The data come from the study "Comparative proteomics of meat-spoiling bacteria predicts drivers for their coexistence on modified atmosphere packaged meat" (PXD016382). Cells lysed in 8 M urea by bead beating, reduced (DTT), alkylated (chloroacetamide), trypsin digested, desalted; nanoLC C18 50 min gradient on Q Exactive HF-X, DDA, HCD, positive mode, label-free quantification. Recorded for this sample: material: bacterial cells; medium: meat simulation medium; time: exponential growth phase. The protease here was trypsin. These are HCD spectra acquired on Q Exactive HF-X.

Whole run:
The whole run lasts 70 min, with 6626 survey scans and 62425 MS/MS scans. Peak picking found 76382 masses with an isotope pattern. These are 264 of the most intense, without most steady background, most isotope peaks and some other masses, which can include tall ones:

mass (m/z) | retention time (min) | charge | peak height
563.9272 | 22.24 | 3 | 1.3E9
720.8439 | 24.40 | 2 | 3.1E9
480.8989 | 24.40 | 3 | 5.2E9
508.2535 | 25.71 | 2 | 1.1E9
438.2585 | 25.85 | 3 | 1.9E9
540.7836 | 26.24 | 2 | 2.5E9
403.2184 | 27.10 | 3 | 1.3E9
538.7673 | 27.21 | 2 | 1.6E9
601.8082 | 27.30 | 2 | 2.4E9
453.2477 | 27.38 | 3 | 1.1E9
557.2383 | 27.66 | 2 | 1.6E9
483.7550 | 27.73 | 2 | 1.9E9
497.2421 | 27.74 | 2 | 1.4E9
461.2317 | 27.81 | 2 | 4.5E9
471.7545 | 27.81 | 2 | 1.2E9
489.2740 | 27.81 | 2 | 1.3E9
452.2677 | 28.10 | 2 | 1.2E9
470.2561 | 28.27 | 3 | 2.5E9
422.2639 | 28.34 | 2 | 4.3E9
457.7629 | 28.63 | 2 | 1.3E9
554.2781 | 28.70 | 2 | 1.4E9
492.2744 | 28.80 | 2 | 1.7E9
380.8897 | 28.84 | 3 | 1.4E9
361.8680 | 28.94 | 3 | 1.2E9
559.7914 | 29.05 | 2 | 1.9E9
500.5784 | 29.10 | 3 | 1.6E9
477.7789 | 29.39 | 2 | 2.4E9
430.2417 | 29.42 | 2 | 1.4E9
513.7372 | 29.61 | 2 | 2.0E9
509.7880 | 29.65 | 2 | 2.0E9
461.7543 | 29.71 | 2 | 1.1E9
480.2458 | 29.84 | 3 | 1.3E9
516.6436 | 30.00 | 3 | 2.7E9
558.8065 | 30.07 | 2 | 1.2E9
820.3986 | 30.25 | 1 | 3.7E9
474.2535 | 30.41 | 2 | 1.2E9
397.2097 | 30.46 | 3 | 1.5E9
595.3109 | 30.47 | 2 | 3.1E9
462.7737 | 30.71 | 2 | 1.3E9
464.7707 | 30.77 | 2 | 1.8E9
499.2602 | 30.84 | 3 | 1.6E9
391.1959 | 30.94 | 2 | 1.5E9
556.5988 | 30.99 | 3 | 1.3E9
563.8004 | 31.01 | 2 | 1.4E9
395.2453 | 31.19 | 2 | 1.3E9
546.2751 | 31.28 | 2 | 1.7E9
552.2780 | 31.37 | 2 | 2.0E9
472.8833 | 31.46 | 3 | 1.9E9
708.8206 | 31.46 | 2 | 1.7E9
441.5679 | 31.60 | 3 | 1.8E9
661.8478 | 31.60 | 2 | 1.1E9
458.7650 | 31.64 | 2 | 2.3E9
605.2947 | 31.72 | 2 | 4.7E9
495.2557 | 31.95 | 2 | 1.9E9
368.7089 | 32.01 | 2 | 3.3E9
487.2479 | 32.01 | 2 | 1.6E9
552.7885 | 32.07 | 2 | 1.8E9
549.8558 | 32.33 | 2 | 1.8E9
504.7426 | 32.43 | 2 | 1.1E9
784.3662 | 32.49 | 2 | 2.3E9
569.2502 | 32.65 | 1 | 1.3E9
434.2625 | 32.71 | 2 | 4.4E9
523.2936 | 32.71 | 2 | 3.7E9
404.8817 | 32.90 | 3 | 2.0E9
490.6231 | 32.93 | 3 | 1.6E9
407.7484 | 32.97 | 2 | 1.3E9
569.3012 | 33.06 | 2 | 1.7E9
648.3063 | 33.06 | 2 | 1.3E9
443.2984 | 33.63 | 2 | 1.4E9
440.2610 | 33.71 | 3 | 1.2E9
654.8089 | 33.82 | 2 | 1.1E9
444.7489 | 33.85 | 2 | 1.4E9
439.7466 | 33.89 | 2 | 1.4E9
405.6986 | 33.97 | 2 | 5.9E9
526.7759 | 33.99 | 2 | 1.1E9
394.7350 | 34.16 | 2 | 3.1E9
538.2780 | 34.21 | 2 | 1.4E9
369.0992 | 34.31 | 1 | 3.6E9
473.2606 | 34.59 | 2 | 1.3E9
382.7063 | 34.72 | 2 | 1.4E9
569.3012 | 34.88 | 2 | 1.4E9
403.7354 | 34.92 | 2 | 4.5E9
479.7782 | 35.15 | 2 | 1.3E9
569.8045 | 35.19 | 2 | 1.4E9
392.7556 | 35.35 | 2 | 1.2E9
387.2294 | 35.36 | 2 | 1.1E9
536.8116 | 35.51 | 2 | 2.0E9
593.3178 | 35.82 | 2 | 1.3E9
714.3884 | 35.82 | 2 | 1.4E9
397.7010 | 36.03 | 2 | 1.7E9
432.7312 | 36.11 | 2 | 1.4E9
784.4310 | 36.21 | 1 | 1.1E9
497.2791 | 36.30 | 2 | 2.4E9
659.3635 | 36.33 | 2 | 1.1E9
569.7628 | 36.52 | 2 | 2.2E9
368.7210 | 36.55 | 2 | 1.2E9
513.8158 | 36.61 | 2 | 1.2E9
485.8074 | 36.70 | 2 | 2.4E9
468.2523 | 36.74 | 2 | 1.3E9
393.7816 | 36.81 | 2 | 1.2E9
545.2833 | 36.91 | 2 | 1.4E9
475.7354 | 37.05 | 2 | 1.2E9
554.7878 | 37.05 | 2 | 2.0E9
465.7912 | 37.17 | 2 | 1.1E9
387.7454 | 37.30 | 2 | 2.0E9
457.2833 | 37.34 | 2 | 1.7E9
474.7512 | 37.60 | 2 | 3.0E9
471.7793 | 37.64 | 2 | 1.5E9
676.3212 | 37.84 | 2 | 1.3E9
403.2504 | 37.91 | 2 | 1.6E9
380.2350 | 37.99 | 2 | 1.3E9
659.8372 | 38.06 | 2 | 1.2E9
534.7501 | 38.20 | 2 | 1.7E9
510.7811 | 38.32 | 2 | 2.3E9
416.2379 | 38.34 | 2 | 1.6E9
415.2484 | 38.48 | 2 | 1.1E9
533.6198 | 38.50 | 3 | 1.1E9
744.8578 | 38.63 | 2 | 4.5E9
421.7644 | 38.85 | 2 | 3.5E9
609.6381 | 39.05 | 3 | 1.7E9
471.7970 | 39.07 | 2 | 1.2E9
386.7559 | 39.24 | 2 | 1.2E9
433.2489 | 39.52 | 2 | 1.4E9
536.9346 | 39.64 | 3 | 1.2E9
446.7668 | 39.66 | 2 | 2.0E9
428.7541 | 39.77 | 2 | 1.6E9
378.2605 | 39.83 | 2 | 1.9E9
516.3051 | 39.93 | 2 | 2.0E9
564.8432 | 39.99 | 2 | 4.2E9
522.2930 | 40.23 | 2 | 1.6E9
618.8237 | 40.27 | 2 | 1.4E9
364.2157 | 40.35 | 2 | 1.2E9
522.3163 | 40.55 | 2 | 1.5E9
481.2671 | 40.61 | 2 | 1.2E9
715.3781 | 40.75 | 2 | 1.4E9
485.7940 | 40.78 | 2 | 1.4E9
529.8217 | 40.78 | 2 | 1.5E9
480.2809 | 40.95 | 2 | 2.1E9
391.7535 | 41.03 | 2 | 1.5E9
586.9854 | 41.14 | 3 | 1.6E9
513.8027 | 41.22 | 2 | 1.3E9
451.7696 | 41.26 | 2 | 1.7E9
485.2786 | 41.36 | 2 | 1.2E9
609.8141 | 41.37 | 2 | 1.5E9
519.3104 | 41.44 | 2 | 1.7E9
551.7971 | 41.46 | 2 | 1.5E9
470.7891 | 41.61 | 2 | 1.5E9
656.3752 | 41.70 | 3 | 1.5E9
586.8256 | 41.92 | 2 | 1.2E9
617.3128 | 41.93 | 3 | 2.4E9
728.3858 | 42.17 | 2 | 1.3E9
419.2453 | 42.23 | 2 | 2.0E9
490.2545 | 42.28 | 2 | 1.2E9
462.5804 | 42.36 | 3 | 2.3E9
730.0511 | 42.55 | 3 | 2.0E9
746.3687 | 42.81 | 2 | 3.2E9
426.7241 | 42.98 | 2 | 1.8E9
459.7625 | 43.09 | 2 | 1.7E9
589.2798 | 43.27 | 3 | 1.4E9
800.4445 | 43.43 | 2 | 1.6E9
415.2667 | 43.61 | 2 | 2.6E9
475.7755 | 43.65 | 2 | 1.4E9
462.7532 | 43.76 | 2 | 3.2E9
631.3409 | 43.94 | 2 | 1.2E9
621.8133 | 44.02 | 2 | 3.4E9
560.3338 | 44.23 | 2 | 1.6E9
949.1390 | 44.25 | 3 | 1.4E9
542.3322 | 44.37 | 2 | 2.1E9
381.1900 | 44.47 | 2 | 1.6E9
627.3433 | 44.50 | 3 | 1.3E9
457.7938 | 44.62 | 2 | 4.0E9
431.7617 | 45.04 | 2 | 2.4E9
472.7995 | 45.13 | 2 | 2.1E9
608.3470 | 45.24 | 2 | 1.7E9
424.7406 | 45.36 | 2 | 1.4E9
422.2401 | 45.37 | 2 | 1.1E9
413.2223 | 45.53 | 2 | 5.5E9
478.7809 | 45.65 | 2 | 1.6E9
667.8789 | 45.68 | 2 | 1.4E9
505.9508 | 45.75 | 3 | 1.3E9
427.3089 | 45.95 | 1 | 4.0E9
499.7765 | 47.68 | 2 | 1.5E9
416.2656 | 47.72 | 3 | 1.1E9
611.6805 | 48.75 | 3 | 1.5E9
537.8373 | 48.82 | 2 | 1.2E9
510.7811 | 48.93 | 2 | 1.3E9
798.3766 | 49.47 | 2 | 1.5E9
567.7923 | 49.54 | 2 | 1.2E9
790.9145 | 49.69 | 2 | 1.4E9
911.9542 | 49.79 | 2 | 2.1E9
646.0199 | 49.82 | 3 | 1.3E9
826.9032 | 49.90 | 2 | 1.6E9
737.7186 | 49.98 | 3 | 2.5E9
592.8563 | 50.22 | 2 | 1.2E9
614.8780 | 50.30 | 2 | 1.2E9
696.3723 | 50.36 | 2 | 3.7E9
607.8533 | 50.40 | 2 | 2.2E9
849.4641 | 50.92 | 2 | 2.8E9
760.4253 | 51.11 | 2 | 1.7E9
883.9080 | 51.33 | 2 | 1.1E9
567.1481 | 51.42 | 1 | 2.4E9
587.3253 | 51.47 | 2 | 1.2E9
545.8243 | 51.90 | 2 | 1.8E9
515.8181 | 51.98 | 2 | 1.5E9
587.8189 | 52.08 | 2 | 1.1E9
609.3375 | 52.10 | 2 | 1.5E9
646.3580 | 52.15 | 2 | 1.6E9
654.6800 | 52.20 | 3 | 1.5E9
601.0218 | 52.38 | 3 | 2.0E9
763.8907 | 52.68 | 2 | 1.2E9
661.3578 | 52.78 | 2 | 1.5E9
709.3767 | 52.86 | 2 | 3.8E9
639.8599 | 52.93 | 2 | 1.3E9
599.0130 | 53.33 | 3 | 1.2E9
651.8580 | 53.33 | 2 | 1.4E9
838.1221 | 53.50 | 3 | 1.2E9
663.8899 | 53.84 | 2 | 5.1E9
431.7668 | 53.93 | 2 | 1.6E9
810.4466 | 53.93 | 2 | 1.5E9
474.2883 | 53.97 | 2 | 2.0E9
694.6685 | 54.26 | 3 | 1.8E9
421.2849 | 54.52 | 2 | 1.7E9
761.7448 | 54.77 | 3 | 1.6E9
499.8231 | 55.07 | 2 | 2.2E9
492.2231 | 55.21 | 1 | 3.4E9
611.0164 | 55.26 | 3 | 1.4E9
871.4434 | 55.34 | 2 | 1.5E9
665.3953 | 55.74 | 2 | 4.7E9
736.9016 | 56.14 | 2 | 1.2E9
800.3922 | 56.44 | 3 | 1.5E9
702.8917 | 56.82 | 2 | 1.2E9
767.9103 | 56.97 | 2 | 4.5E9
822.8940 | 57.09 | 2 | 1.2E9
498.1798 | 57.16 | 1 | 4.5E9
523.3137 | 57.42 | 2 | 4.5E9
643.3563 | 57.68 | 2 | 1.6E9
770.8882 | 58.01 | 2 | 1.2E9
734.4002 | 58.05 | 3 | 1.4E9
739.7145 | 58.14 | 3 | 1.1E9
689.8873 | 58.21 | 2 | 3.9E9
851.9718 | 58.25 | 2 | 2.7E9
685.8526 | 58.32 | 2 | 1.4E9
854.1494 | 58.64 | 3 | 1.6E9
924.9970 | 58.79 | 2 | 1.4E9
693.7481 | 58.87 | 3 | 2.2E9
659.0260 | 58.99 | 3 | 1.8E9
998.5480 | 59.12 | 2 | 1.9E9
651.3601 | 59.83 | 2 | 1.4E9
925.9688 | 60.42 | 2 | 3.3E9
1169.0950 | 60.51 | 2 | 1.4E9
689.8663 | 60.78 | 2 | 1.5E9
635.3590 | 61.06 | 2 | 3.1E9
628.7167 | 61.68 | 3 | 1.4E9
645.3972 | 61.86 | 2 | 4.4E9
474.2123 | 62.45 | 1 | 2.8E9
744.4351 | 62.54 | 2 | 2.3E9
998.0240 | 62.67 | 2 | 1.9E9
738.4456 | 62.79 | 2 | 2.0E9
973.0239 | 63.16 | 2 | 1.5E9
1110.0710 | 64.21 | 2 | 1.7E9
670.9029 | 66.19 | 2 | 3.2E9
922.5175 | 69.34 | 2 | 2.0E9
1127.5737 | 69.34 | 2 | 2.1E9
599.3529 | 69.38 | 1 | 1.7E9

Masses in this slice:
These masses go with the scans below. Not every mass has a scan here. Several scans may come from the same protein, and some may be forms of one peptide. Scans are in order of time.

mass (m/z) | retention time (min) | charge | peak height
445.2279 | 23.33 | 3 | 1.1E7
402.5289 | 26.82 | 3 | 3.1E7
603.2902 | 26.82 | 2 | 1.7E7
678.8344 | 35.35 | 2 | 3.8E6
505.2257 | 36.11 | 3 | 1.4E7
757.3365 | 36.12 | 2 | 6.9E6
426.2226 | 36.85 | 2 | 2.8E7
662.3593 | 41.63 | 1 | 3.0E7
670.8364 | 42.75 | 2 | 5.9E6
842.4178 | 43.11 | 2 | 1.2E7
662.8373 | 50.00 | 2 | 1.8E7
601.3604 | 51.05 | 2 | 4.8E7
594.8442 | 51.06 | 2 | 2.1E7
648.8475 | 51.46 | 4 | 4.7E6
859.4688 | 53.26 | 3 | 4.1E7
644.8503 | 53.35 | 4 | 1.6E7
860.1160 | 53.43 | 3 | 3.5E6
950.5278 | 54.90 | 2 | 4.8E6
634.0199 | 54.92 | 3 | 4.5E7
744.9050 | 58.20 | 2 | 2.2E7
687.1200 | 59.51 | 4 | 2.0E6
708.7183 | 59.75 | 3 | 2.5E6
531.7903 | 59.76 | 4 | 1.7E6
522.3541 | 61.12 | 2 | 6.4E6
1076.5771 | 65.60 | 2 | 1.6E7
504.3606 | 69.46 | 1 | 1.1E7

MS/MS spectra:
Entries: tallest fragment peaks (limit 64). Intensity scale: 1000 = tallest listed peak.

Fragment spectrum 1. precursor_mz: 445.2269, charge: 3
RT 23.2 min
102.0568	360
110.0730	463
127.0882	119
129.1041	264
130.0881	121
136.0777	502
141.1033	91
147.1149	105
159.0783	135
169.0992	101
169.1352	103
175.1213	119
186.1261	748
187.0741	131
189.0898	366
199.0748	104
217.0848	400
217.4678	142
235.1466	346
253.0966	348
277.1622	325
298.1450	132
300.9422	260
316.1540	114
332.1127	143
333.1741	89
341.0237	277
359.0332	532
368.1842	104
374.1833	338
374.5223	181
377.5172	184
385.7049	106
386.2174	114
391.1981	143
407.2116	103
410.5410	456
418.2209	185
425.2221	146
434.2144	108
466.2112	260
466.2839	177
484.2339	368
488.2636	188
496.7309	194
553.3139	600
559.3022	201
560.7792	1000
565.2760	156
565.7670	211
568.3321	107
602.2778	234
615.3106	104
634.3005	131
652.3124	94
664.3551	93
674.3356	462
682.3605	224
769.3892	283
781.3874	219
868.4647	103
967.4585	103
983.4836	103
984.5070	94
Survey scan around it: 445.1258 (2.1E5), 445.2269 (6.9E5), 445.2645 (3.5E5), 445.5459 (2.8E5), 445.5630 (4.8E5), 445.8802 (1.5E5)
Fragment ions: 147.1149 (y1), 466.2839 (y3), 553.3139 (y4), 277.1622 (y4²⁺), 682.3605 (y5), 769.3892 (y6), 868.4647 (y7), 983.4836 (y8), 560.7792 (y9²⁺), 407.2116 (y10³⁺), 466.2112 (b4), 565.2760 (b5), 652.3124 (b6), 129.1041 (y1-H2O), 130.0881 (y1-NH3), 664.3551 (y5-H2O), 333.1741 (b3-H2O), 634.3005 (b6-H2O), 186.1261 (a2), 298.1450 (int VSE-H2O), 316.1540 (int VSE), 102.0568 (imm(E)), 110.0730 (imm(H)), 136.0777 (imm(Y))
Candidate: NVHDVSESYRK, probability 0.99
Source protein: Thiol reductant ABC exporter subunit CydD (cydD, A0AAW9JNL5)

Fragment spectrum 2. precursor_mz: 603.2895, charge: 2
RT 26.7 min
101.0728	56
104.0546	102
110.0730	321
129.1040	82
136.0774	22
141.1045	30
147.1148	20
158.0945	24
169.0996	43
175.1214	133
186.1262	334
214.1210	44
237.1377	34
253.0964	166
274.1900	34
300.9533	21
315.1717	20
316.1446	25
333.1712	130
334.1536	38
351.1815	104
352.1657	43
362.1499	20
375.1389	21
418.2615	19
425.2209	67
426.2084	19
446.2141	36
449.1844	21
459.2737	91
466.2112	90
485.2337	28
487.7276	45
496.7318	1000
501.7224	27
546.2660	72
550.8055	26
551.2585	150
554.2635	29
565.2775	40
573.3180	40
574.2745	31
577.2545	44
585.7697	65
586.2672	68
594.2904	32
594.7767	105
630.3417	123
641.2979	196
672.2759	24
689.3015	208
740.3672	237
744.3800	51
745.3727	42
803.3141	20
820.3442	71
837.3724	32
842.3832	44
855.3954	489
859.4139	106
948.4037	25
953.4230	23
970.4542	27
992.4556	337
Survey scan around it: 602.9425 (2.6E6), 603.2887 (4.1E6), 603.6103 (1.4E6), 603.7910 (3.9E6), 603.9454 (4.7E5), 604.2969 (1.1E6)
Relative to scan 1, this peptide measures about 128.09 Da lighter. Shared peaks include scan 1's b4 and b5. Moved by the same mass: that scan's y4 to 425.2209 (y3 here), y5 to 554.2635 (y4 here), y6 to 641.2979 (y5 here), y7 to 740.3672 (y6 here), y8 to 855.3954 (y7 here).
Fragment ions: 175.1214 (y1), 425.2209 (y3), 554.2635 (y4), 641.2979 (y5), 740.3672 (y6), 855.3954 (y7), 992.4556 (y8), 496.7318 (y8²⁺), 546.2660 (y9²⁺), 214.1210 (b2), 351.1815 (b3), 466.2112 (b4), 565.2775 (b5), 158.0945 (y1-NH3), 487.7276 (y8-H2O²⁺), 333.1712 (b3-H2O), 334.1536 (b3-NH3), 449.1844 (b4-NH3), 186.1262 (a2), 594.7767 (p-NH3²⁺), 237.1377 (int VH), 253.0964 (int HD), 352.1657 (int VHD), 110.0730 (imm(H)), 136.0774 (imm(Y))
Candidate: NVHDVSESYR, probability 0.99
Source protein: Thiol reductant ABC exporter subunit CydD (cydD, A0AAW9JNL5)
Likely co-fragmented peptide: KGEMQDMQNNGNGQVR (3+, m/z 602.61): 274.1900 (y2), 315.1717 (b3), 446.2141 (b4), 459.2737 (y4), 573.3180 (y5), 574.2745 (b5), 630.3417 (y6), 689.3015 (b6), 744.3800 (y7), 820.3442 (b7), 948.4037 (b8)

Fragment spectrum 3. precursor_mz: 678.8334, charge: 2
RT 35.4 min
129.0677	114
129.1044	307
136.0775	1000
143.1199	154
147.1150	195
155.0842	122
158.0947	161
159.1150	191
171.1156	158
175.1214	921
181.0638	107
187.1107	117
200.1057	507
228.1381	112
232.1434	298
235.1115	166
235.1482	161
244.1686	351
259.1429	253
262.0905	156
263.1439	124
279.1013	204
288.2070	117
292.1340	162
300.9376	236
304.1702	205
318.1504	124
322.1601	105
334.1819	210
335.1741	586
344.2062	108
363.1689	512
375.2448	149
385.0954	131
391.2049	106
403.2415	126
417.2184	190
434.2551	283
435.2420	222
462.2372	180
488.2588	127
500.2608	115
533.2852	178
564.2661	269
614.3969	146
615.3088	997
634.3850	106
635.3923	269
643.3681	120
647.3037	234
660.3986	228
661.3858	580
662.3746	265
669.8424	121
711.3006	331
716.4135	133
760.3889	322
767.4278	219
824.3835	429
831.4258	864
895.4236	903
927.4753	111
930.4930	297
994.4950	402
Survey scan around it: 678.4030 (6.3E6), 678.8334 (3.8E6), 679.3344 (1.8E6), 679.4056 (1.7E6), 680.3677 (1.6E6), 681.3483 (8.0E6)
Fragment ions: 175.1214 (y1), 322.1601 (y2), 564.2661 (y4), 711.3006 (y5), 824.3835 (y6), 895.4236 (y7), 994.4950 (y8), 129.0677 (b2), 200.1057 (b3), 363.1689 (b4), 462.2372 (b5), 158.0947 (y1-NH3), 500.2608 (y4-CH4SO), 647.3037 (y5-CH4SO), 760.3889 (y6-CH4SO), 831.4258 (y7-CH4SO), 930.4930 (y8-CH4SO), 335.1741 (a4), 292.1340 (int GAY), 334.1819 (int AYV), 391.2049 (int GAYV), 136.0775 (imm(Y))
Candidate: AGAYVALM(+15.99)NQM(+15.99)R, probability 0.99
Source protein: Thiol reductant ABC exporter subunit CydD (cydD, A0AAW9JNL5)

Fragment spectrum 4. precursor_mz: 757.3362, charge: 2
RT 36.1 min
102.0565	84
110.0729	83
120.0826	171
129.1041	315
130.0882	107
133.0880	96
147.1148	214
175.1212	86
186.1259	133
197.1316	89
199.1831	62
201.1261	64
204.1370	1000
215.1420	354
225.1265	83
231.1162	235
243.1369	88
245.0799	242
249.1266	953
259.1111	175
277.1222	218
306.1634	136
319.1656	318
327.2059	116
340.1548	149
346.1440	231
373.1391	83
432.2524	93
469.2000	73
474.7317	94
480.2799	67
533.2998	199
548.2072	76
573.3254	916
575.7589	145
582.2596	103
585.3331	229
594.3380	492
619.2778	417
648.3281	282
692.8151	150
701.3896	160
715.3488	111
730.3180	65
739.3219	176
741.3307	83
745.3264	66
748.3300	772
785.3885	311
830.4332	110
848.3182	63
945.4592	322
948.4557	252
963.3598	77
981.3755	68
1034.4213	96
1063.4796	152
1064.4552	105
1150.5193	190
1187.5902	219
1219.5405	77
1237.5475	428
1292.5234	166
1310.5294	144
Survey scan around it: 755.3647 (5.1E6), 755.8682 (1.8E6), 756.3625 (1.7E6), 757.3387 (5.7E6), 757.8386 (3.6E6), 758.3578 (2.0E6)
Fragment ions: 147.1148 (y1), 204.1370 (y2), 319.1656 (y3), 432.2524 (y4), 533.2998 (y5), 648.3281 (y6), 785.3885 (y7), 948.4557 (y8), 474.7317 (y8²⁺), 1063.4796 (y9), 1150.5193 (y10), 575.7589 (y10²⁺), 1237.5475 (y11), 619.2778 (y11²⁺), 692.8151 (y12²⁺), 277.1222 (b2), 981.3755 (b8), 1310.5294 (b11), 129.1041 (y1-H2O), 130.0882 (y1-NH3), 186.1259 (y2-H2O), 1219.5405 (y11-H2O), 259.1111 (b2-H2O), 346.1440 (b3-H2O), 548.2072 (b5-H2O), 963.3598 (b8-H2O), 1292.5234 (b11-H2O), 102.0565 (a1), 249.1266 (a2), 748.3300 (p-H2O²⁺), 197.1316 (int TL-H2O), 215.1420 (int TL), 110.0729 (imm(H)), 120.0826 (imm(F))
Candidate: EFSSDYHDTLDGK, probability 0.99
Source protein: Thiol reductant ABC exporter subunit CydD (cydD, A0AAW9JNL5)

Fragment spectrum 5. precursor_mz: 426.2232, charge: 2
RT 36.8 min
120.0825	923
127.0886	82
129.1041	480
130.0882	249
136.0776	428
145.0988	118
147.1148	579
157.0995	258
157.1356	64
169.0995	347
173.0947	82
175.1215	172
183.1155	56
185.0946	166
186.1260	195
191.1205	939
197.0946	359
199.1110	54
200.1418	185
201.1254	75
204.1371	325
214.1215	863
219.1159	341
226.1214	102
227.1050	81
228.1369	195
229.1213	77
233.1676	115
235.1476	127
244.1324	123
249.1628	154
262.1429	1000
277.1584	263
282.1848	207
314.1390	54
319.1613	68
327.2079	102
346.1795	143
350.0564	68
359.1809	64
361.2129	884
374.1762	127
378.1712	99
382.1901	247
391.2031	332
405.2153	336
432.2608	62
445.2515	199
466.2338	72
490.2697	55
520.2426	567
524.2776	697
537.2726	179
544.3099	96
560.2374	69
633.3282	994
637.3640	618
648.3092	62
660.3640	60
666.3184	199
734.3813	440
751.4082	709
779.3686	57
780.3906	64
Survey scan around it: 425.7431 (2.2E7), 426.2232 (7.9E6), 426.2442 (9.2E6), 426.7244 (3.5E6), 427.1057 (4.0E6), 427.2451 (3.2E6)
Fragment ions: 175.1215 (y1), 405.2153 (y3), 520.2426 (y4), 633.3282 (y5), 219.1159 (b2), 382.1901 (y6-NH3²⁺), 191.1205 (a2), 120.0825 (imm(F))
Candidate: AFLDTER, probability 0.98
Source protein: Thiol reductant ABC exporter subunit CydD (cydD, A0AAW9JNL5)
Likely co-fragmented peptide: VNLYVDK (2+, m/z 425.74): 147.1148 (y1), 214.1215 (b2), 262.1429 (y2), 327.2079 (b3), 361.2129 (y3), 490.2697 (b4), 524.2776 (y4), 637.3640 (y5), 751.4082 (y6)

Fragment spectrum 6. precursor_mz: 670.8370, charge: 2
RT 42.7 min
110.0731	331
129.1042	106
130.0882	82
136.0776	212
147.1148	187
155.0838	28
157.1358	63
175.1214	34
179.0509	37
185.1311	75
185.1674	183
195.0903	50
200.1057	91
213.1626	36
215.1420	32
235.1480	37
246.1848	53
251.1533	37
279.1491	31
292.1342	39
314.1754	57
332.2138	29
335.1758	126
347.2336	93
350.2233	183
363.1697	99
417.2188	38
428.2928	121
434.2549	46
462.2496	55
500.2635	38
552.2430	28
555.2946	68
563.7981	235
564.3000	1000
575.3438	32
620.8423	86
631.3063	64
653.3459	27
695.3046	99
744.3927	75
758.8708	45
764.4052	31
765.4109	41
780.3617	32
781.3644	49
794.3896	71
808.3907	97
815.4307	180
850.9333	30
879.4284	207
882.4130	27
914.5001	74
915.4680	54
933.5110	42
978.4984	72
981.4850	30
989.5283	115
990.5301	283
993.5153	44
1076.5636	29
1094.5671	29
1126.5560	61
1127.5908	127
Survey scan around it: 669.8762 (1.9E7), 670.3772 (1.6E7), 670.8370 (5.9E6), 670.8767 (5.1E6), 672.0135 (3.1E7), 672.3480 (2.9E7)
Relative to scan 3, this peptide measures about 15.99 Da lighter. Recurring here: scan 3's b3, b4 and y1. Shifted by that mass: that scan's y5 to 695.3046, y6 to 808.3907, y7 to 879.4284, y8 to 978.4984.
Fragment ions: 175.1214 (y1), 695.3046 (y5), 808.3907 (y6), 879.4284 (y7), 978.4984 (y8), 200.1057 (b3), 363.1697 (b4), 631.3063 (y5-CH4SO), 744.3927 (y6-CH4SO), 815.4307 (y7-CH4SO), 914.5001 (y8-CH4SO), 335.1758 (a4), 136.0776 (imm(Y))
Candidate: AGAYVALM(+15.99)NQMR, probability 0.50; else AGAYVALMNQM(+15.99)R, probability 0.35
Same sequence; the site is what is uncertain.
Source protein: Thiol reductant ABC exporter subunit CydD (cydD, A0AAW9JNL5)
Likely co-fragmented peptide: VIHGDEILDTVK (2+, m/z 669.88): 147.1148 (y1), 213.1626 (b2), 246.1848 (y2), 347.2336 (y3), 350.2233 (b3), 575.3438 (y5), 764.4052 (b7), 989.5283 (y9)

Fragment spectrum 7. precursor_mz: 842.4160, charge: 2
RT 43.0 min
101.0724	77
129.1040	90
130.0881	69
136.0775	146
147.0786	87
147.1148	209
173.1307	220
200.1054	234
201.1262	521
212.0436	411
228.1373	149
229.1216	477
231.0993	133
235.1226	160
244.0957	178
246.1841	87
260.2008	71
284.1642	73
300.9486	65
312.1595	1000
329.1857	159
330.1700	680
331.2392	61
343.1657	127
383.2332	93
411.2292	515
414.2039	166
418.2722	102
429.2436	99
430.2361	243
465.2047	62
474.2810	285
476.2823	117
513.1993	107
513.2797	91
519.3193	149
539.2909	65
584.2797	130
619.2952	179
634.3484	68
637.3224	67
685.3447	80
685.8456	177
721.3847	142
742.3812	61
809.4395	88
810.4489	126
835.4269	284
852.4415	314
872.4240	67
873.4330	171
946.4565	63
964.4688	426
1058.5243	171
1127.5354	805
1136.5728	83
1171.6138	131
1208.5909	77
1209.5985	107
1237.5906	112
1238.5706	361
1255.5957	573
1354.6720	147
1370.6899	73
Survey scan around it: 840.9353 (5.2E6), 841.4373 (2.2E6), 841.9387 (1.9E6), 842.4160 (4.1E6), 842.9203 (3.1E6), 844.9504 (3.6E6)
Fragment ions: 147.1148 (y1), 260.2008 (y2), 331.2392 (y3), 418.2722 (y4), 519.3193 (y5), 634.3484 (y6), 721.3847 (y7), 835.4269 (y8), 964.4688 (y9), 1127.5354 (y10), 1255.5957 (y11), 1354.6720 (y12), 229.1216 (b2), 330.1700 (b3), 429.2436 (b4), 129.1040 (y1-H2O), 130.0881 (y1-NH3), 946.4565 (y9-H2O), 1237.5906 (y11-H2O), 1238.5706 (y11-NH3), 619.2952 (y11-H2O²⁺), 312.1595 (b3-H2O), 411.2292 (b4-H2O), 539.2909 (b5-H2O), 201.1262 (a2), 228.1373 (int VQ), 244.0957 (int EN), 329.1857 (int TVQ), 101.0724 (imm(Q)), 136.0775 (imm(Y))
Candidate: DLTVQYENSDTSALK, probability 0.99
Source protein: Thiol reductant ABC exporter subunit CydD (cydD, A0AAW9JNL5)

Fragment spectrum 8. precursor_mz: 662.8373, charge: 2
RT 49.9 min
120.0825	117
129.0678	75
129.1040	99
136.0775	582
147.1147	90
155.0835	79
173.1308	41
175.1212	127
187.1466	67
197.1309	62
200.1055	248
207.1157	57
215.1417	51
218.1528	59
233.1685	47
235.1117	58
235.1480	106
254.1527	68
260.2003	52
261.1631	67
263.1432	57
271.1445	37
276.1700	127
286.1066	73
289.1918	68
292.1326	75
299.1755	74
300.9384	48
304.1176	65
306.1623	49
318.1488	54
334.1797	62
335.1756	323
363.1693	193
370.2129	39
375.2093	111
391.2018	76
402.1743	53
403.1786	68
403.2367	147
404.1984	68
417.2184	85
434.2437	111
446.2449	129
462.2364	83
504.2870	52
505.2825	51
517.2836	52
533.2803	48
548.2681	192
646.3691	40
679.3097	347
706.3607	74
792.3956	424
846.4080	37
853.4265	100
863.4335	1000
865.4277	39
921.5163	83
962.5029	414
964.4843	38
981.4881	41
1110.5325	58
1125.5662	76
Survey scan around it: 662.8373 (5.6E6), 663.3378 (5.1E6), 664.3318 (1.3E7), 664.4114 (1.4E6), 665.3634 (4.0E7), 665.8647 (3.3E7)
Relative to scan 3, this peptide measures about 31.99 Da lighter. The peaks in common include scan 3's b2, b3, b4, b5 and y1. Shifted by that mass: scan 3's y5 to 679.3097, y6 to 792.3956, y7 to 863.4335, y8 to 962.5029.
Fragment ions: 175.1212 (y1), 306.1623 (y2), 548.2681 (y4), 679.3097 (y5), 792.3956 (y6), 863.4335 (y7), 962.5029 (y8), 1125.5662 (y9), 129.0678 (b2), 200.1055 (b3), 363.1693 (b4), 462.2364 (b5), 533.2803 (b6), 646.3691 (b7), 846.4080 (y7-NH3), 335.1756 (a4), 434.2437 (a5), 505.2825 (a6), 207.1157 (int AY-CO), 235.1117 (int AY), 235.1480 (int YV-CO), 263.1432 (int YV), 292.1326 (int GAY), 334.1797 (int AYV), 391.2018 (int GAYV), 136.0775 (imm(Y))
Candidate: AGAYVALMNQMR, probability 0.99
Source protein: Thiol reductant ABC exporter subunit CydD (cydD, A0AAW9JNL5)

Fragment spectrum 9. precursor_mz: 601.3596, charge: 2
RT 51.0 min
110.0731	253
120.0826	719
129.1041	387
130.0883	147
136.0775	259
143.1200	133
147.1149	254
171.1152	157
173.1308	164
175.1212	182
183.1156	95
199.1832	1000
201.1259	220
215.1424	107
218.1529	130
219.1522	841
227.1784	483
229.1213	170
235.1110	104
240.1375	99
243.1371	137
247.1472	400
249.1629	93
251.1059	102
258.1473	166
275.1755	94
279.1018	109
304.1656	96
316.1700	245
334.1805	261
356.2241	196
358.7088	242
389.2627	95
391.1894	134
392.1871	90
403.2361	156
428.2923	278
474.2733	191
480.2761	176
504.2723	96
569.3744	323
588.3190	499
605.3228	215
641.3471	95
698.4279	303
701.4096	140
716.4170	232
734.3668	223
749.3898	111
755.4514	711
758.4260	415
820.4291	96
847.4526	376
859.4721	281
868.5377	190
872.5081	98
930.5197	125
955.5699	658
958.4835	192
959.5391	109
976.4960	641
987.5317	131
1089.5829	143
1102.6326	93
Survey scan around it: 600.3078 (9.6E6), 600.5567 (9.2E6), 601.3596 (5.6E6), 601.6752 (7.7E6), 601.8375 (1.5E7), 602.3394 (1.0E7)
Fragment ions: 147.1149 (y1), 275.1755 (y2), 698.4279 (y6), 755.4514 (y7), 868.5377 (y8), 955.5699 (y9), 1102.6326 (y10), 247.1472 (b2), 334.1805 (b3), 129.1041 (y1-H2O), 130.0883 (y1-NH3), 258.1473 (y2-NH3), 316.1700 (b3-H2O), 219.1522 (a2), 120.0826 (imm(F))
Candidate: VFSLGPNLVQK, probability 0.99
Source protein: Thiol reductant ABC exporter subunit CydD (cydD, A0AAW9JNL5)

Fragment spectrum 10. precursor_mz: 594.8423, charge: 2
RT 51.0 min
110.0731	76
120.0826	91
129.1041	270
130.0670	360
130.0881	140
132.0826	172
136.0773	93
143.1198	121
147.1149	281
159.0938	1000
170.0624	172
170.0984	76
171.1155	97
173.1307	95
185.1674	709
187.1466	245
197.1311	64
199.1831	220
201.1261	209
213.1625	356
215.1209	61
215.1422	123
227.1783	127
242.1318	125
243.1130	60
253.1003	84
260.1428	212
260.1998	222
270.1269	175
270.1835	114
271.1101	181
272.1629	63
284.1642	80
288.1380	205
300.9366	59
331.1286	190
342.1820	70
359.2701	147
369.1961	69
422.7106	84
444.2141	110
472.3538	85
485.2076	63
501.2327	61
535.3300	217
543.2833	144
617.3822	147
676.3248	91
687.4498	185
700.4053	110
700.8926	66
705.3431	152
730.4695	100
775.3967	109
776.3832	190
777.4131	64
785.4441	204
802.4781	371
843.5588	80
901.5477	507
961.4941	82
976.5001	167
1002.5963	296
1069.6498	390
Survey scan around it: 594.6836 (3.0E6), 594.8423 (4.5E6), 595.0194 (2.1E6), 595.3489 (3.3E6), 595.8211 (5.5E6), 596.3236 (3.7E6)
Fragment ions: 147.1149 (y1), 260.1998 (y2), 359.2701 (y3), 472.3538 (y4), 687.4498 (y6), 802.4781 (y7), 901.5477 (y8), 1002.5963 (y9), 288.1380 (b2), 129.1041 (y1-H2O), 130.0881 (y1-NH3), 785.4441 (y7-NH3), 270.1269 (b2-H2O), 369.1961 (b3-H2O), 260.1428 (a2), 331.1286 (int DSQ), 444.2141 (int DSQL), 159.0938 (imm(W))
Candidate: WTVDSQLVIK, probability 0.99
Source protein: Thiol reductant ABC exporter subunit CydD (cydD, A0AAW9JNL5)

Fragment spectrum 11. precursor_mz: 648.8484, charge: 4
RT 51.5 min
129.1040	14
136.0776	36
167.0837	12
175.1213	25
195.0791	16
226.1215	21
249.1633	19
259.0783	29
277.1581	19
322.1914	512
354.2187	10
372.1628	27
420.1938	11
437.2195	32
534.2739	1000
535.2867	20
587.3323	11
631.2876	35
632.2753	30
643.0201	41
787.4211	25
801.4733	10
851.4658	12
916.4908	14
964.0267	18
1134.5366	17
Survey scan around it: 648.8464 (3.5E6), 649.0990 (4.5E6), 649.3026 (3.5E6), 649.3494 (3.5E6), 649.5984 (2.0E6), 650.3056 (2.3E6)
Fragment ions: 175.1213 (y1), 587.3323 (y5), 801.4733 (y7), 916.4908 (y8), 787.4211 (y13²⁺), 851.4658 (y14²⁺), 964.0267 (y16²⁺), 643.0201 (y16³⁺), 259.0783 (b2-H2O), 372.1628 (b3-H2O), 136.0776 (imm(Y))
Candidate: EM(+15.99)LYIPQKPYLFHDTLANNIR, probability 0.90
Source protein: Thiol reductant ABC exporter subunit CydD (cydD, A0AAW9JNL5)

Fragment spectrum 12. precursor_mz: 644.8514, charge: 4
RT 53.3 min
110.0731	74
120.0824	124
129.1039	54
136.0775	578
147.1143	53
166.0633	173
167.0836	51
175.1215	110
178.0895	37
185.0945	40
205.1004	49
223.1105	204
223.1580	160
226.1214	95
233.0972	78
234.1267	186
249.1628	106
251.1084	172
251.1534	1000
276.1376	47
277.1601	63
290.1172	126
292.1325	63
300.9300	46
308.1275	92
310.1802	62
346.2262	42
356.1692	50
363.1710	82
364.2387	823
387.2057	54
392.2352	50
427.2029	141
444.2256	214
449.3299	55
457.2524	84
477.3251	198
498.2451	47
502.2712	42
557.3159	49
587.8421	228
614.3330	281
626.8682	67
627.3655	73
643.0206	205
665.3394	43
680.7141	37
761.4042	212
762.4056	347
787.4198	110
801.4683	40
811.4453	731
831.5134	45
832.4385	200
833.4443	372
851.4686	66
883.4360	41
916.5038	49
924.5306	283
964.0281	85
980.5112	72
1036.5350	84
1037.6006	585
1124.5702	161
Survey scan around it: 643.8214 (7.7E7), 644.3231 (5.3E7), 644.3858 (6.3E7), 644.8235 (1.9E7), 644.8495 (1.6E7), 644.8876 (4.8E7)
Relative to scan 11, the neutral mass is about 15.99 Da lighter. Recurring here: that scan's y1, y7, y8, y13²⁺, y14²⁺, y16²⁺ and y16³⁺.
Fragment ions: 175.1215 (y1), 801.4683 (y7), 916.5038 (y8), 787.4198 (y13²⁺), 851.4686 (y14²⁺), 964.0281 (y16²⁺), 643.0206 (y16³⁺), 680.7141 (y17³⁺), 502.2712 (b8²⁺), 762.4056 (b12²⁺), 392.2352 (y7-H2O²⁺), 1036.5350 (y9-NH3), 356.1692 (b3-H2O), 233.0972 (a2), 110.0731 (imm(H)), 120.0824 (imm(F)), 136.0775 (imm(Y))
Candidate: EMLYIPQKPYLFHDTLANNIR, probability 0.90
Source protein: Thiol reductant ABC exporter subunit CydD (cydD, A0AAW9JNL5)
Likely co-fragmented peptide: YSGFAFGLGPDR (2+, m/z 643.82): 251.1084 (b2), 308.1275 (b3), 387.2057 (y3), 444.2256 (y4), 557.3159 (y5), 614.3330 (y6), 761.4042 (y7), 832.4385 (y8)

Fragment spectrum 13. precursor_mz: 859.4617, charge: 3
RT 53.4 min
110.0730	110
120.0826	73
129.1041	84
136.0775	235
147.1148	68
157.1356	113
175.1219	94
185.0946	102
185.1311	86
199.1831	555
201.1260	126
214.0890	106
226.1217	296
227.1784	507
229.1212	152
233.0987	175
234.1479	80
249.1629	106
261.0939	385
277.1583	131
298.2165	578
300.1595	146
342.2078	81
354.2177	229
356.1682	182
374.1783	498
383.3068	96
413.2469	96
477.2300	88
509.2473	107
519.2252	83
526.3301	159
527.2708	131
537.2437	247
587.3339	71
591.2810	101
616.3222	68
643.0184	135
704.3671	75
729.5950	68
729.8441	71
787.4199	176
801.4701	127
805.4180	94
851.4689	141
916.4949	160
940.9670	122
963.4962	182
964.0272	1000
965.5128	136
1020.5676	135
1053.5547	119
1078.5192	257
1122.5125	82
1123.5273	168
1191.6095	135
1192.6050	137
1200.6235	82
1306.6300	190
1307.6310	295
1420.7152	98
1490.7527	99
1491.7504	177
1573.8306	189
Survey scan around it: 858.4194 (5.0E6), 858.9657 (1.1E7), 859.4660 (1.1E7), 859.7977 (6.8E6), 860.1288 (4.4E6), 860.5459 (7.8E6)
The same neutral mass as scan 12, at another charge and at about the same time. The peaks in common include scan 12's y1, y7, y8, y13²⁺, y14²⁺ and y16²⁺.
Fragment ions: 175.1219 (y1), 587.3339 (y5), 801.4701 (y7), 916.4949 (y8), 1053.5547 (y9), 1200.6235 (y10), 1573.8306 (y13), 787.4199 (y13²⁺), 851.4689 (y14²⁺), 964.0272 (y16²⁺), 1020.5676 (y17²⁺), 261.0939 (b2), 374.1783 (b3), 537.2437 (b4), 356.1682 (b3-H2O), 233.0987 (a2), 509.2473 (a4), 157.1356 (int LA-CO), 185.1311 (int LA), 226.1217 (int PQ), 249.1629 (int LY-CO), 277.1583 (int LY), 354.2177 (int PQK), 110.0730 (imm(H)), 120.0826 (imm(F)), 136.0775 (imm(Y))
Candidate: EMLYIPQKPYLFHDTLANNIR, probability 0.99
Source protein: Thiol reductant ABC exporter subunit CydD (cydD, A0AAW9JNL5)

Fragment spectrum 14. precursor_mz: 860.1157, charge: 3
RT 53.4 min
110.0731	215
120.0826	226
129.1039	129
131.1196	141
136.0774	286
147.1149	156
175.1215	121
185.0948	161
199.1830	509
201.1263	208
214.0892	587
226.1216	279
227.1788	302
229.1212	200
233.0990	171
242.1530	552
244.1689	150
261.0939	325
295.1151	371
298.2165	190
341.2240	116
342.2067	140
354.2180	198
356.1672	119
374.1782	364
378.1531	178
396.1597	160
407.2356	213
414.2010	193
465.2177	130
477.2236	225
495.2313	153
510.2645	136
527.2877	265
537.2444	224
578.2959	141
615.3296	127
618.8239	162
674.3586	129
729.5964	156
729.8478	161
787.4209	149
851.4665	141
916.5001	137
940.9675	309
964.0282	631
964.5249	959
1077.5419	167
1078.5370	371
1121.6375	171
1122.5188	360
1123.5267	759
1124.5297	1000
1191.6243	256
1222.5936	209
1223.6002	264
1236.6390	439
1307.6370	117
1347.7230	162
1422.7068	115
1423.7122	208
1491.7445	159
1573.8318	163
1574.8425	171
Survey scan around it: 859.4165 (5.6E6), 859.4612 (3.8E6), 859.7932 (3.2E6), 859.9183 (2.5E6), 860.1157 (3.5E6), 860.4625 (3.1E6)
Fragment ions: 175.1215 (y1), 916.5001 (y8), 527.2877 (y9²⁺), 1573.8318 (y13), 787.4209 (y13²⁺), 851.4665 (y14²⁺), 964.0282 (y16²⁺), 110.0731 (imm(H)), 120.0826 (imm(F)), 136.0774 (imm(Y)), 964.5249 (y16²⁺ isotope), 1574.8425 (y13 isotope)
Candidate: EM(+15.99)VYIPQKPYLFHDTLANNIR, probability 0.90
Source protein: a variant or close relative of Thiol reductant ABC exporter subunit CydD (cydD, A0AAW9JNL5)

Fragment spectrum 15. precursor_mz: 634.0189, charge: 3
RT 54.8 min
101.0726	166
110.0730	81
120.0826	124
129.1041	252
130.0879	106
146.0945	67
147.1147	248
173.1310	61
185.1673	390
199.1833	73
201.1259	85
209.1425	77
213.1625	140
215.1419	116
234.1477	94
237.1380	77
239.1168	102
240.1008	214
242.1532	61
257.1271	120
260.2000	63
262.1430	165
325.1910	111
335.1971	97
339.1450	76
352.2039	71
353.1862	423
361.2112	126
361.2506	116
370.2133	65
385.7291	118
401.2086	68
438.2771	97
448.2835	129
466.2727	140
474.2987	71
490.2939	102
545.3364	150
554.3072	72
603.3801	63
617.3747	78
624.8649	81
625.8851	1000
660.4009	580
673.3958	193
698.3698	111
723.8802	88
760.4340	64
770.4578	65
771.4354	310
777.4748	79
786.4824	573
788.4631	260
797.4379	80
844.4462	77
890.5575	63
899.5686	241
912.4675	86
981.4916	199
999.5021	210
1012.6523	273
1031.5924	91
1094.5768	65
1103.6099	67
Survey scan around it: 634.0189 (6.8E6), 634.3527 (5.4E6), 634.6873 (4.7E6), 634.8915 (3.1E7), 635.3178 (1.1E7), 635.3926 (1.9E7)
Fragment ions: 147.1147 (y1), 260.2000 (y2), 361.2506 (y3), 490.2939 (y4), 603.3801 (y5), 660.4009 (y6), 788.4631 (y7), 1103.6099 (y10), 844.4462 (y15²⁺), 213.1625 (b2), 698.3698 (b6), 797.4379 (b7), 912.4675 (b8), 999.5021 (b9), 129.1041 (y1-H2O), 130.0879 (y1-NH3), 237.1380 (y4-NH3²⁺), 770.4578 (y7-H2O), 771.4354 (y7-NH3), 385.7291 (y7-H2O²⁺), 981.4916 (b9-H2O), 1094.5768 (b10-H2O), 185.1673 (a2), 339.1450 (int SNH), 401.2086 (int GLET), 101.0726 (imm(Q)), 110.0730 (imm(H)), 120.0826 (imm(F))
Candidate: VLSNHFVDSLQGLETLK, probability 0.99
Source protein: Thiol reductant ABC exporter subunit CydD (cydD, A0AAW9JNL5)
Likely co-fragmented peptide: QQLILQAIVDK (2+, m/z 634.89): 257.1271 (b2), 262.1430 (y2), 361.2112 (y3), 370.2133 (b3), 474.2987 (y4), 545.3364 (y5), 673.3958 (y6), 786.4824 (y7), 899.5686 (y8), 1012.6523 (y9)

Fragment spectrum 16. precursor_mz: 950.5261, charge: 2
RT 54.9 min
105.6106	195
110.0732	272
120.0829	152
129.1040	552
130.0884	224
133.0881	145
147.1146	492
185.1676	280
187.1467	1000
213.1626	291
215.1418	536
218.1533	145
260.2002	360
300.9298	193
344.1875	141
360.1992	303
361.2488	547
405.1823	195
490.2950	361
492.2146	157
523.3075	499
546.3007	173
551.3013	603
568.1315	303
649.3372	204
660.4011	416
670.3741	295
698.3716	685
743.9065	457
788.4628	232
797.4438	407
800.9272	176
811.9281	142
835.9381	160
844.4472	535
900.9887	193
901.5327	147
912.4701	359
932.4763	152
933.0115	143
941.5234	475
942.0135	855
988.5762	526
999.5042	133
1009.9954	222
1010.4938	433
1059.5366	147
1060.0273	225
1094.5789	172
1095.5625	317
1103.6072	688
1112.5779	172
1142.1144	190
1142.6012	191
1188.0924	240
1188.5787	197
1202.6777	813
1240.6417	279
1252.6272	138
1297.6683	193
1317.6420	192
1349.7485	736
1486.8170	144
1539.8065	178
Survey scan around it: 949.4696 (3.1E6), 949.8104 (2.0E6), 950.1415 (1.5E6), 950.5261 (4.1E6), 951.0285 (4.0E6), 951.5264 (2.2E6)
Same neutral mass as scan 15, at another charge and at about the same time. The peaks in common include that scan's y1, y2, y3, y4, y6, y7, y10 and y15²⁺.
Fragment ions: 147.1146 (y1), 260.2002 (y2), 361.2488 (y3), 490.2950 (y4), 660.4011 (y6), 788.4628 (y7), 988.5762 (y9), 1103.6072 (y10), 1202.6777 (y11), 1349.7485 (y12), 1486.8170 (y13), 743.9065 (y13²⁺), 800.9272 (y14²⁺), 844.4472 (y15²⁺), 900.9887 (y16²⁺), 213.1626 (b2), 551.3013 (b5), 698.3716 (b6), 797.4438 (b7), 912.4701 (b8), 999.5042 (b9), 1112.5779 (b10), 1240.6417 (b11), 1297.6683 (b12), 649.3372 (b12²⁺), 1539.8065 (b14), 129.1040 (y1-H2O), 130.0884 (y1-NH3), 835.9381 (y15-NH3²⁺), 1094.5789 (b10-H2O), 1095.5625 (b10-NH3), 811.9281 (b15-H2O²⁺), 185.1676 (a2), 523.3075 (a5), 670.3741 (a6), 941.5234 (p-H2O²⁺), 942.0135 (p-NH3²⁺), 187.1467 (int TL-CO), 215.1418 (int TL), 344.1875 (int LET), 110.0732 (imm(H)), 120.0829 (imm(F))
Candidate: VLSNHFVDSLQGLETLK, probability 0.99
Source protein: Thiol reductant ABC exporter subunit CydD (cydD, A0AAW9JNL5)

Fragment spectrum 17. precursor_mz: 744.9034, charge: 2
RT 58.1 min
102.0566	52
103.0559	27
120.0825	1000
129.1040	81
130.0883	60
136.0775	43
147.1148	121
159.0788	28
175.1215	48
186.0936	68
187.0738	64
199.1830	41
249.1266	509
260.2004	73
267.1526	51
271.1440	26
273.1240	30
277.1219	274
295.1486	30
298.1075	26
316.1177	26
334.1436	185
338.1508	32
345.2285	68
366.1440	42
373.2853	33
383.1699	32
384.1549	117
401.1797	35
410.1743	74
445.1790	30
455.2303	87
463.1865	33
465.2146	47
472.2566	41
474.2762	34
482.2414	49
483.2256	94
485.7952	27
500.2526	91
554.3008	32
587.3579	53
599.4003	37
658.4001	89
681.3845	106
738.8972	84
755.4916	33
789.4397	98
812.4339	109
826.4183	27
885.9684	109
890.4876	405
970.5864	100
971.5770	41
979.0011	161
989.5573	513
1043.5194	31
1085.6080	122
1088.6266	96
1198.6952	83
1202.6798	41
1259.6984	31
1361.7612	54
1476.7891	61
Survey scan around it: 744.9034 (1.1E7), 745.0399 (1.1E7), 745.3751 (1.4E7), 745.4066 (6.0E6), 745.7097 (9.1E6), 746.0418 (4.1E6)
Fragment ions: 175.1215 (y1), 345.2285 (y3), 474.2762 (y4), 587.3579 (y5), 658.4001 (y6), 789.4397 (y7), 890.4876 (y8), 989.5573 (y9), 1088.6266 (y10), 1202.6798 (y11), 1259.6984 (y12), 401.1797 (b5), 500.2526 (b6), 383.1699 (b5-H2O), 384.1549 (b5-NH3), 482.2414 (b6-H2O), 483.2256 (b6-NH3), 472.2566 (a6), 271.1440 (int GNV), 273.1240 (int TGN), 102.0566 (imm(E))
Candidate: AGTGNVVTMALEGIR, probability 0.99
Source protein: Thiol reductant ABC exporter subunit CydD (cydD, A0AAW9JNL5)

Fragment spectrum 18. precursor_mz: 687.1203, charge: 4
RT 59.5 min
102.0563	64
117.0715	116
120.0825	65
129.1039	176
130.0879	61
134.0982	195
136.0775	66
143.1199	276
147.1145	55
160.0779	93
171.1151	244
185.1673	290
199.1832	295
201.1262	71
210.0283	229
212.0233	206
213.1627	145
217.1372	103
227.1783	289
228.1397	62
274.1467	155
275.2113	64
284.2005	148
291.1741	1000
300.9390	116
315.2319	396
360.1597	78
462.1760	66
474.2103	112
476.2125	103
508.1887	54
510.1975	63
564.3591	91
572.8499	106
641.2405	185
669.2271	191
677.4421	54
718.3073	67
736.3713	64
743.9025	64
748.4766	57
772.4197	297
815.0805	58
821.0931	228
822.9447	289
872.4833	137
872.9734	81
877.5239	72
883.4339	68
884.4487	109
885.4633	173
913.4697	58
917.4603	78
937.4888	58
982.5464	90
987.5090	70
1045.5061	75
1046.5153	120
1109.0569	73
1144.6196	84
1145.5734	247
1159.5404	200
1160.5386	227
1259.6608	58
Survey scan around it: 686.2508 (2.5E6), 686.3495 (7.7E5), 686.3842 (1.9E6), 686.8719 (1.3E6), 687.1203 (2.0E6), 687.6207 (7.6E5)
Fragment ions: 147.1145 (y1), 275.2113 (y2), 982.5464 (y9), 743.9025 (y13²⁺), 772.4197 (y14²⁺), 822.9447 (y15²⁺), 872.4833 (y16²⁺), 1109.0569 (y20²⁺), 821.0931 (y22³⁺), 171.1151 (b2), 284.2005 (b3), 129.1039 (y1-H2O), 130.0879 (y1-NH3), 143.1199 (a2), 360.1597 (int PFD), 102.0563 (imm(E)), 120.0825 (imm(F)), 136.0775 (imm(Y))
Candidate: GILPFDQTEVTGLDYLHEAEGAIKK selected as M+1, probability 0.90
Source protein: Aminotransferase class I/II-fold pyridoxal phosphate-dependent enzyme (RAK27_12060, A0AAW9JVS3)

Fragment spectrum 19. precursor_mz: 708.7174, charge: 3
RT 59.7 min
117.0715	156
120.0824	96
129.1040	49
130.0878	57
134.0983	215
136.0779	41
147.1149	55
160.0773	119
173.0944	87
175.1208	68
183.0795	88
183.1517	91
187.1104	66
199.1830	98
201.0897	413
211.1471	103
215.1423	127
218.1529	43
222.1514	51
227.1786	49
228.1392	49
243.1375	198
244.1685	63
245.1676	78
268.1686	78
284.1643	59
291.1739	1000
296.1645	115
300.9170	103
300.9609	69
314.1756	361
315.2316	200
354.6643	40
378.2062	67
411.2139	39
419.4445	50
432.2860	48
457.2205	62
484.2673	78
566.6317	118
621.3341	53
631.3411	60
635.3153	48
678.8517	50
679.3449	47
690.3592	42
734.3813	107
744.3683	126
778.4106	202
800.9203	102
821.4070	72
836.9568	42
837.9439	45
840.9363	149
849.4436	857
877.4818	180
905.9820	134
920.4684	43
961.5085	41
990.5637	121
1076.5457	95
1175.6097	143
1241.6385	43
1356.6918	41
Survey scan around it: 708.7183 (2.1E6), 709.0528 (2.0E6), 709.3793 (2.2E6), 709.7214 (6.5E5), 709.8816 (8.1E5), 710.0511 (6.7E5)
Fragment ions: 175.1208 (y1), 484.2673 (y4), 631.3411 (y5), 778.4106 (y6), 877.4818 (y7), 990.5637 (y8), 621.3341 (y10²⁺), 1356.6918 (y11), 678.8517 (y11²⁺), 744.3683 (y12²⁺), 800.9203 (y13²⁺), 849.4436 (y14²⁺), 905.9820 (y15²⁺), 201.0897 (b2), 314.1756 (b3), 840.9363 (y14-NH3²⁺), 183.0795 (b2-H2O), 296.1645 (b3-H2O), 173.0944 (a2), 183.1517 (int LP-CO), 199.1830 (int IL-CO), 211.1471 (int LP), 227.1786 (int IL), 457.2205 (int PLMD), 120.0824 (imm(F))
Candidate: EAILPLMDNHLVFFATHR, probability 0.99
Source protein: Thiol reductant ABC exporter subunit CydD (cydD, A0AAW9JNL5)
Likely co-fragmented peptide: IEVDNIVMEEVK (2+, m/z 709.38): 147.1149 (y1), 243.1375 (b2), 635.3153 (y5), 734.3813 (y6), 961.5085 (y8), 1076.5457 (y9), 1175.6097 (y10)

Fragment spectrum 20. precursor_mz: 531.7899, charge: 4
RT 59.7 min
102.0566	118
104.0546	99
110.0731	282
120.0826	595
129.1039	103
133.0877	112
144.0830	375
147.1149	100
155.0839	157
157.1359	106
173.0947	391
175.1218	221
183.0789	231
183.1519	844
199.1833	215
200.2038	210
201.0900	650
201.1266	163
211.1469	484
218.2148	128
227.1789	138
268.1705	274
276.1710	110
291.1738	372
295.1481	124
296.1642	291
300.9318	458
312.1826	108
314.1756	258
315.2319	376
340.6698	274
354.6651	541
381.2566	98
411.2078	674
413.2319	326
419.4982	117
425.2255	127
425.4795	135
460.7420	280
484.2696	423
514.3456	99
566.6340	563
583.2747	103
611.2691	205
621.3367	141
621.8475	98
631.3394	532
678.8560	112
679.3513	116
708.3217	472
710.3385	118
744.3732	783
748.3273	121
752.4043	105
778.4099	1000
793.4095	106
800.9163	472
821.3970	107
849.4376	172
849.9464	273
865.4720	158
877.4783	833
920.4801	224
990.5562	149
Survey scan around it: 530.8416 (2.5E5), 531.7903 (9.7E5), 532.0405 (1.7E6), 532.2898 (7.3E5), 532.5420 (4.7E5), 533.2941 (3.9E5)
The same neutral mass as scan 19, in a different charge state and at about the same time. Shared peaks include scan 19's y6, y7, y8, y10²⁺, y11²⁺, y12²⁺, y13²⁺ and y14²⁺.
Fragment ions: 175.1218 (y1), 312.1826 (y2), 413.2319 (y3), 484.2696 (y4), 631.3394 (y5), 778.4099 (y6), 877.4783 (y7), 990.5562 (y8), 621.3367 (y10²⁺), 678.8560 (y11²⁺), 744.3732 (y12²⁺), 800.9163 (y13²⁺), 849.4376 (y14²⁺), 566.6340 (y14³⁺), 201.0900 (b2), 314.1756 (b3), 183.0789 (b2-H2O), 296.1642 (b3-H2O), 102.0566 (a1), 173.0947 (a2), 183.1519 (int LP-CO), 199.1833 (int IL-CO), 211.1469 (int LP), 227.1789 (int IL), 295.1481 (int FF), 708.3217 (int PLMDNH), 104.0546 (imm(M)), 110.0731 (imm(H)), 120.0826 (imm(F)), 679.3513 (y11²⁺ isotope), 849.9464 (y14²⁺ isotope)
Candidate: EAILPLMDNHLVFFATHR, probability 0.99
Source protein: Thiol reductant ABC exporter subunit CydD (cydD, A0AAW9JNL5)

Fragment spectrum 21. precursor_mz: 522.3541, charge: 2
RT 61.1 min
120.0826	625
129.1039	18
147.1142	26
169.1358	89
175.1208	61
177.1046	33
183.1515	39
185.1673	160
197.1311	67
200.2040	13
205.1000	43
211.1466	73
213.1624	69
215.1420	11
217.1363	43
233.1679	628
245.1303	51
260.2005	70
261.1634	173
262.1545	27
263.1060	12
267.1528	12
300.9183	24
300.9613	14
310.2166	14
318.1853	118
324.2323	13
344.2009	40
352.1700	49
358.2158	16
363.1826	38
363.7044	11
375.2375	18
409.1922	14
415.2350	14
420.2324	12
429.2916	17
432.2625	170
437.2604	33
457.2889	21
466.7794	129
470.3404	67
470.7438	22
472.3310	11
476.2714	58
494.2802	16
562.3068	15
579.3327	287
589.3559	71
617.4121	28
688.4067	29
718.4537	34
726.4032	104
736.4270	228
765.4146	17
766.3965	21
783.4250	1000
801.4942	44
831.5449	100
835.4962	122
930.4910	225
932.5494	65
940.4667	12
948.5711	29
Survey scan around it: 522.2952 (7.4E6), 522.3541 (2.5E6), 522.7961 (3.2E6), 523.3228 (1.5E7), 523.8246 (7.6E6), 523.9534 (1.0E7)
Fragment ions: 147.1142 (y1), 260.2005 (y2), 470.3404 (y4), 617.4121 (y5), 718.4537 (y6), 831.5449 (y7), 213.1624 (b2), 129.1039 (y1-H2O), 185.1673 (a2), 324.2323 (int PLI), 358.2158 (int FPL), 120.0826 (imm(F))
Candidate: IVLTFPLIK, probability 0.99
Source protein: Aminotransferase class I/II-fold pyridoxal phosphate-dependent enzyme (RAK27_12060, A0AAW9JVS3)
Likely co-fragmented peptide: LFGFFGLSR (2+, m/z 522.29): 175.1208 (y1), 261.1634 (b2), 262.1545 (y2), 318.1853 (b3), 375.2375 (y3), 432.2625 (y4), 579.3327 (y5), 726.4032 (y6), 783.4250 (y7), 930.4910 (y8)

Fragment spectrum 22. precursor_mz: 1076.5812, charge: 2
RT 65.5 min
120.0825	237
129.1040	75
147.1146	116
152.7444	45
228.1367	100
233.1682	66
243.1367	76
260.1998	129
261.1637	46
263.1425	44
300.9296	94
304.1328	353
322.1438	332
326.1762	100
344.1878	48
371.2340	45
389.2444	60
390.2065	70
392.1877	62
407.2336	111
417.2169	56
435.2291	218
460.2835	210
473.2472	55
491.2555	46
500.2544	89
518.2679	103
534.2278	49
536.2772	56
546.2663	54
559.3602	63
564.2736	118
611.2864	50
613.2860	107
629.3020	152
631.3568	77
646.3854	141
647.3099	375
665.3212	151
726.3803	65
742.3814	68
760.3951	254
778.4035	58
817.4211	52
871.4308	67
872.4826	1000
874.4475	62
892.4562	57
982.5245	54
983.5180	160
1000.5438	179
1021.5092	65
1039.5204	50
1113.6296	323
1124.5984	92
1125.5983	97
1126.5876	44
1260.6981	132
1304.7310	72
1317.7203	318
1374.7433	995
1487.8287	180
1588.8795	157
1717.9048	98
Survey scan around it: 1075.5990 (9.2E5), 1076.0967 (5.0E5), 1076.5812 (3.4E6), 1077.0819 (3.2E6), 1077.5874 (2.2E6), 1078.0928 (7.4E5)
Fragment ions: 147.1146 (y1), 260.1998 (y2), 389.2444 (y3), 460.2835 (y4), 646.3854 (y6), 872.4826 (y8), 1000.5438 (y9), 1113.6296 (y10), 1260.6981 (y11), 1317.7203 (y12), 1374.7433 (y13), 1487.8287 (y14), 1588.8795 (y15), 322.1438 (b3), 435.2291 (b4), 564.2736 (b5), 665.3212 (b6), 778.4035 (b7), 892.4562 (b9), 1039.5204 (b10), 129.1040 (y1-H2O), 371.2340 (y3-H2O), 982.5245 (y9-H2O), 983.5180 (y9-NH3), 304.1328 (b3-H2O), 417.2169 (b4-H2O), 546.2663 (b5-H2O), 647.3099 (b6-H2O), 760.3951 (b7-H2O), 817.4211 (b8-H2O), 874.4475 (b9-H2O), 1021.5092 (b10-H2O), 407.2336 (a4), 536.2772 (a5), 228.1367 (int IGG), 233.1682 (int FI-CO), 243.1367 (int IE), 261.1637 (int FI), 326.1762 (int IET-H2O), 344.1878 (int IET), 390.2065 (int FIE), 491.2555 (int FIET), 613.2860 (int PESVAE), 120.0825 (imm(F))
Candidate: SSFIETIGGFLQPESVAEIK, probability 0.99
Source protein: Thiol reductant ABC exporter subunit CydD (cydD, A0AAW9JNL5)

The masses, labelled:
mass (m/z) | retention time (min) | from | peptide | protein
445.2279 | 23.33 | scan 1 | NVHDVSESYRK | cydD
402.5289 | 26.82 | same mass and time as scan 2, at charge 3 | NVHDVSESYR | cydD
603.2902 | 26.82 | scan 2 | NVHDVSESYR | cydD
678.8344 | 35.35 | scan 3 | AGAYVALM(+15.99)NQM(+15.99)R | cydD
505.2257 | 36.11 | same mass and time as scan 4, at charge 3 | EFSSDYHDTLDGK | cydD
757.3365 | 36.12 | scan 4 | EFSSDYHDTLDGK | cydD
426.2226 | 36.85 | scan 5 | AFLDTER | cydD
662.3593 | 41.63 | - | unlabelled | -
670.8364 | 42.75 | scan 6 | AGAYVALM(+15.99)NQMR (site uncertain) | cydD
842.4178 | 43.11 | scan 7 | DLTVQYENSDTSALK | cydD
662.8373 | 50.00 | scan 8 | AGAYVALMNQMR | cydD
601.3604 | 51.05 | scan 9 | VFSLGPNLVQK | cydD
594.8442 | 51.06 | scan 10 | WTVDSQLVIK | cydD
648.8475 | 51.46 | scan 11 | EM(+15.99)LYIPQKPYLFHDTLANNIR | cydD
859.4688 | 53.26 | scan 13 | EMLYIPQKPYLFHDTLANNIR | cydD
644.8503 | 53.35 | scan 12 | EMLYIPQKPYLFHDTLANNIR | cydD
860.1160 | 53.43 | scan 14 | EM(+15.99)VYIPQKPYLFHDTLANNIR | a variant or close relative of cydD
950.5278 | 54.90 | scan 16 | VLSNHFVDSLQGLETLK | cydD
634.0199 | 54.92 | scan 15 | VLSNHFVDSLQGLETLK | cydD
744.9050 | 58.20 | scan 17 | AGTGNVVTMALEGIR | cydD
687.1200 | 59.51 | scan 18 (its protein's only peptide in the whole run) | GILPFDQTEVTGLDYLHEAEGAIKK selected as M+1 | Aminotransferase class I/II-fold pyridoxal phosphate-dependent enzyme (A0AAW9JVS3) (rests on one peptide)
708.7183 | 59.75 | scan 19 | EAILPLMDNHLVFFATHR | cydD
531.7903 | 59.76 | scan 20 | EAILPLMDNHLVFFATHR | cydD
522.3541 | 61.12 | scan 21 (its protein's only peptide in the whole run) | IVLTFPLIK | Aminotransferase class I/II-fold pyridoxal phosphate-dependent enzyme (A0AAW9JVS3) (rests on one peptide)
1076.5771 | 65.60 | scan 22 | SSFIETIGGFLQPESVAEIK | cydD
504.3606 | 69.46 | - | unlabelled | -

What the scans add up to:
- Scans 1, 2, 3, 4, 5, 6, 7, 8, 9, 10, 11, 12, 13, 14, 15, 16, 17, 19, 20 and 22: 14 peptides of Thiol reductant ABC exporter subunit CydD (cydD, A0AAW9JNL5) or of its close relatives.
- Scans 18 and 21: 2 peptides of Aminotransferase class I/II-fold pyridoxal phosphate-dependent enzyme (RAK27_12060, A0AAW9JVS3). These scans cover residues 49-73 and 354-362 of its 481 residues.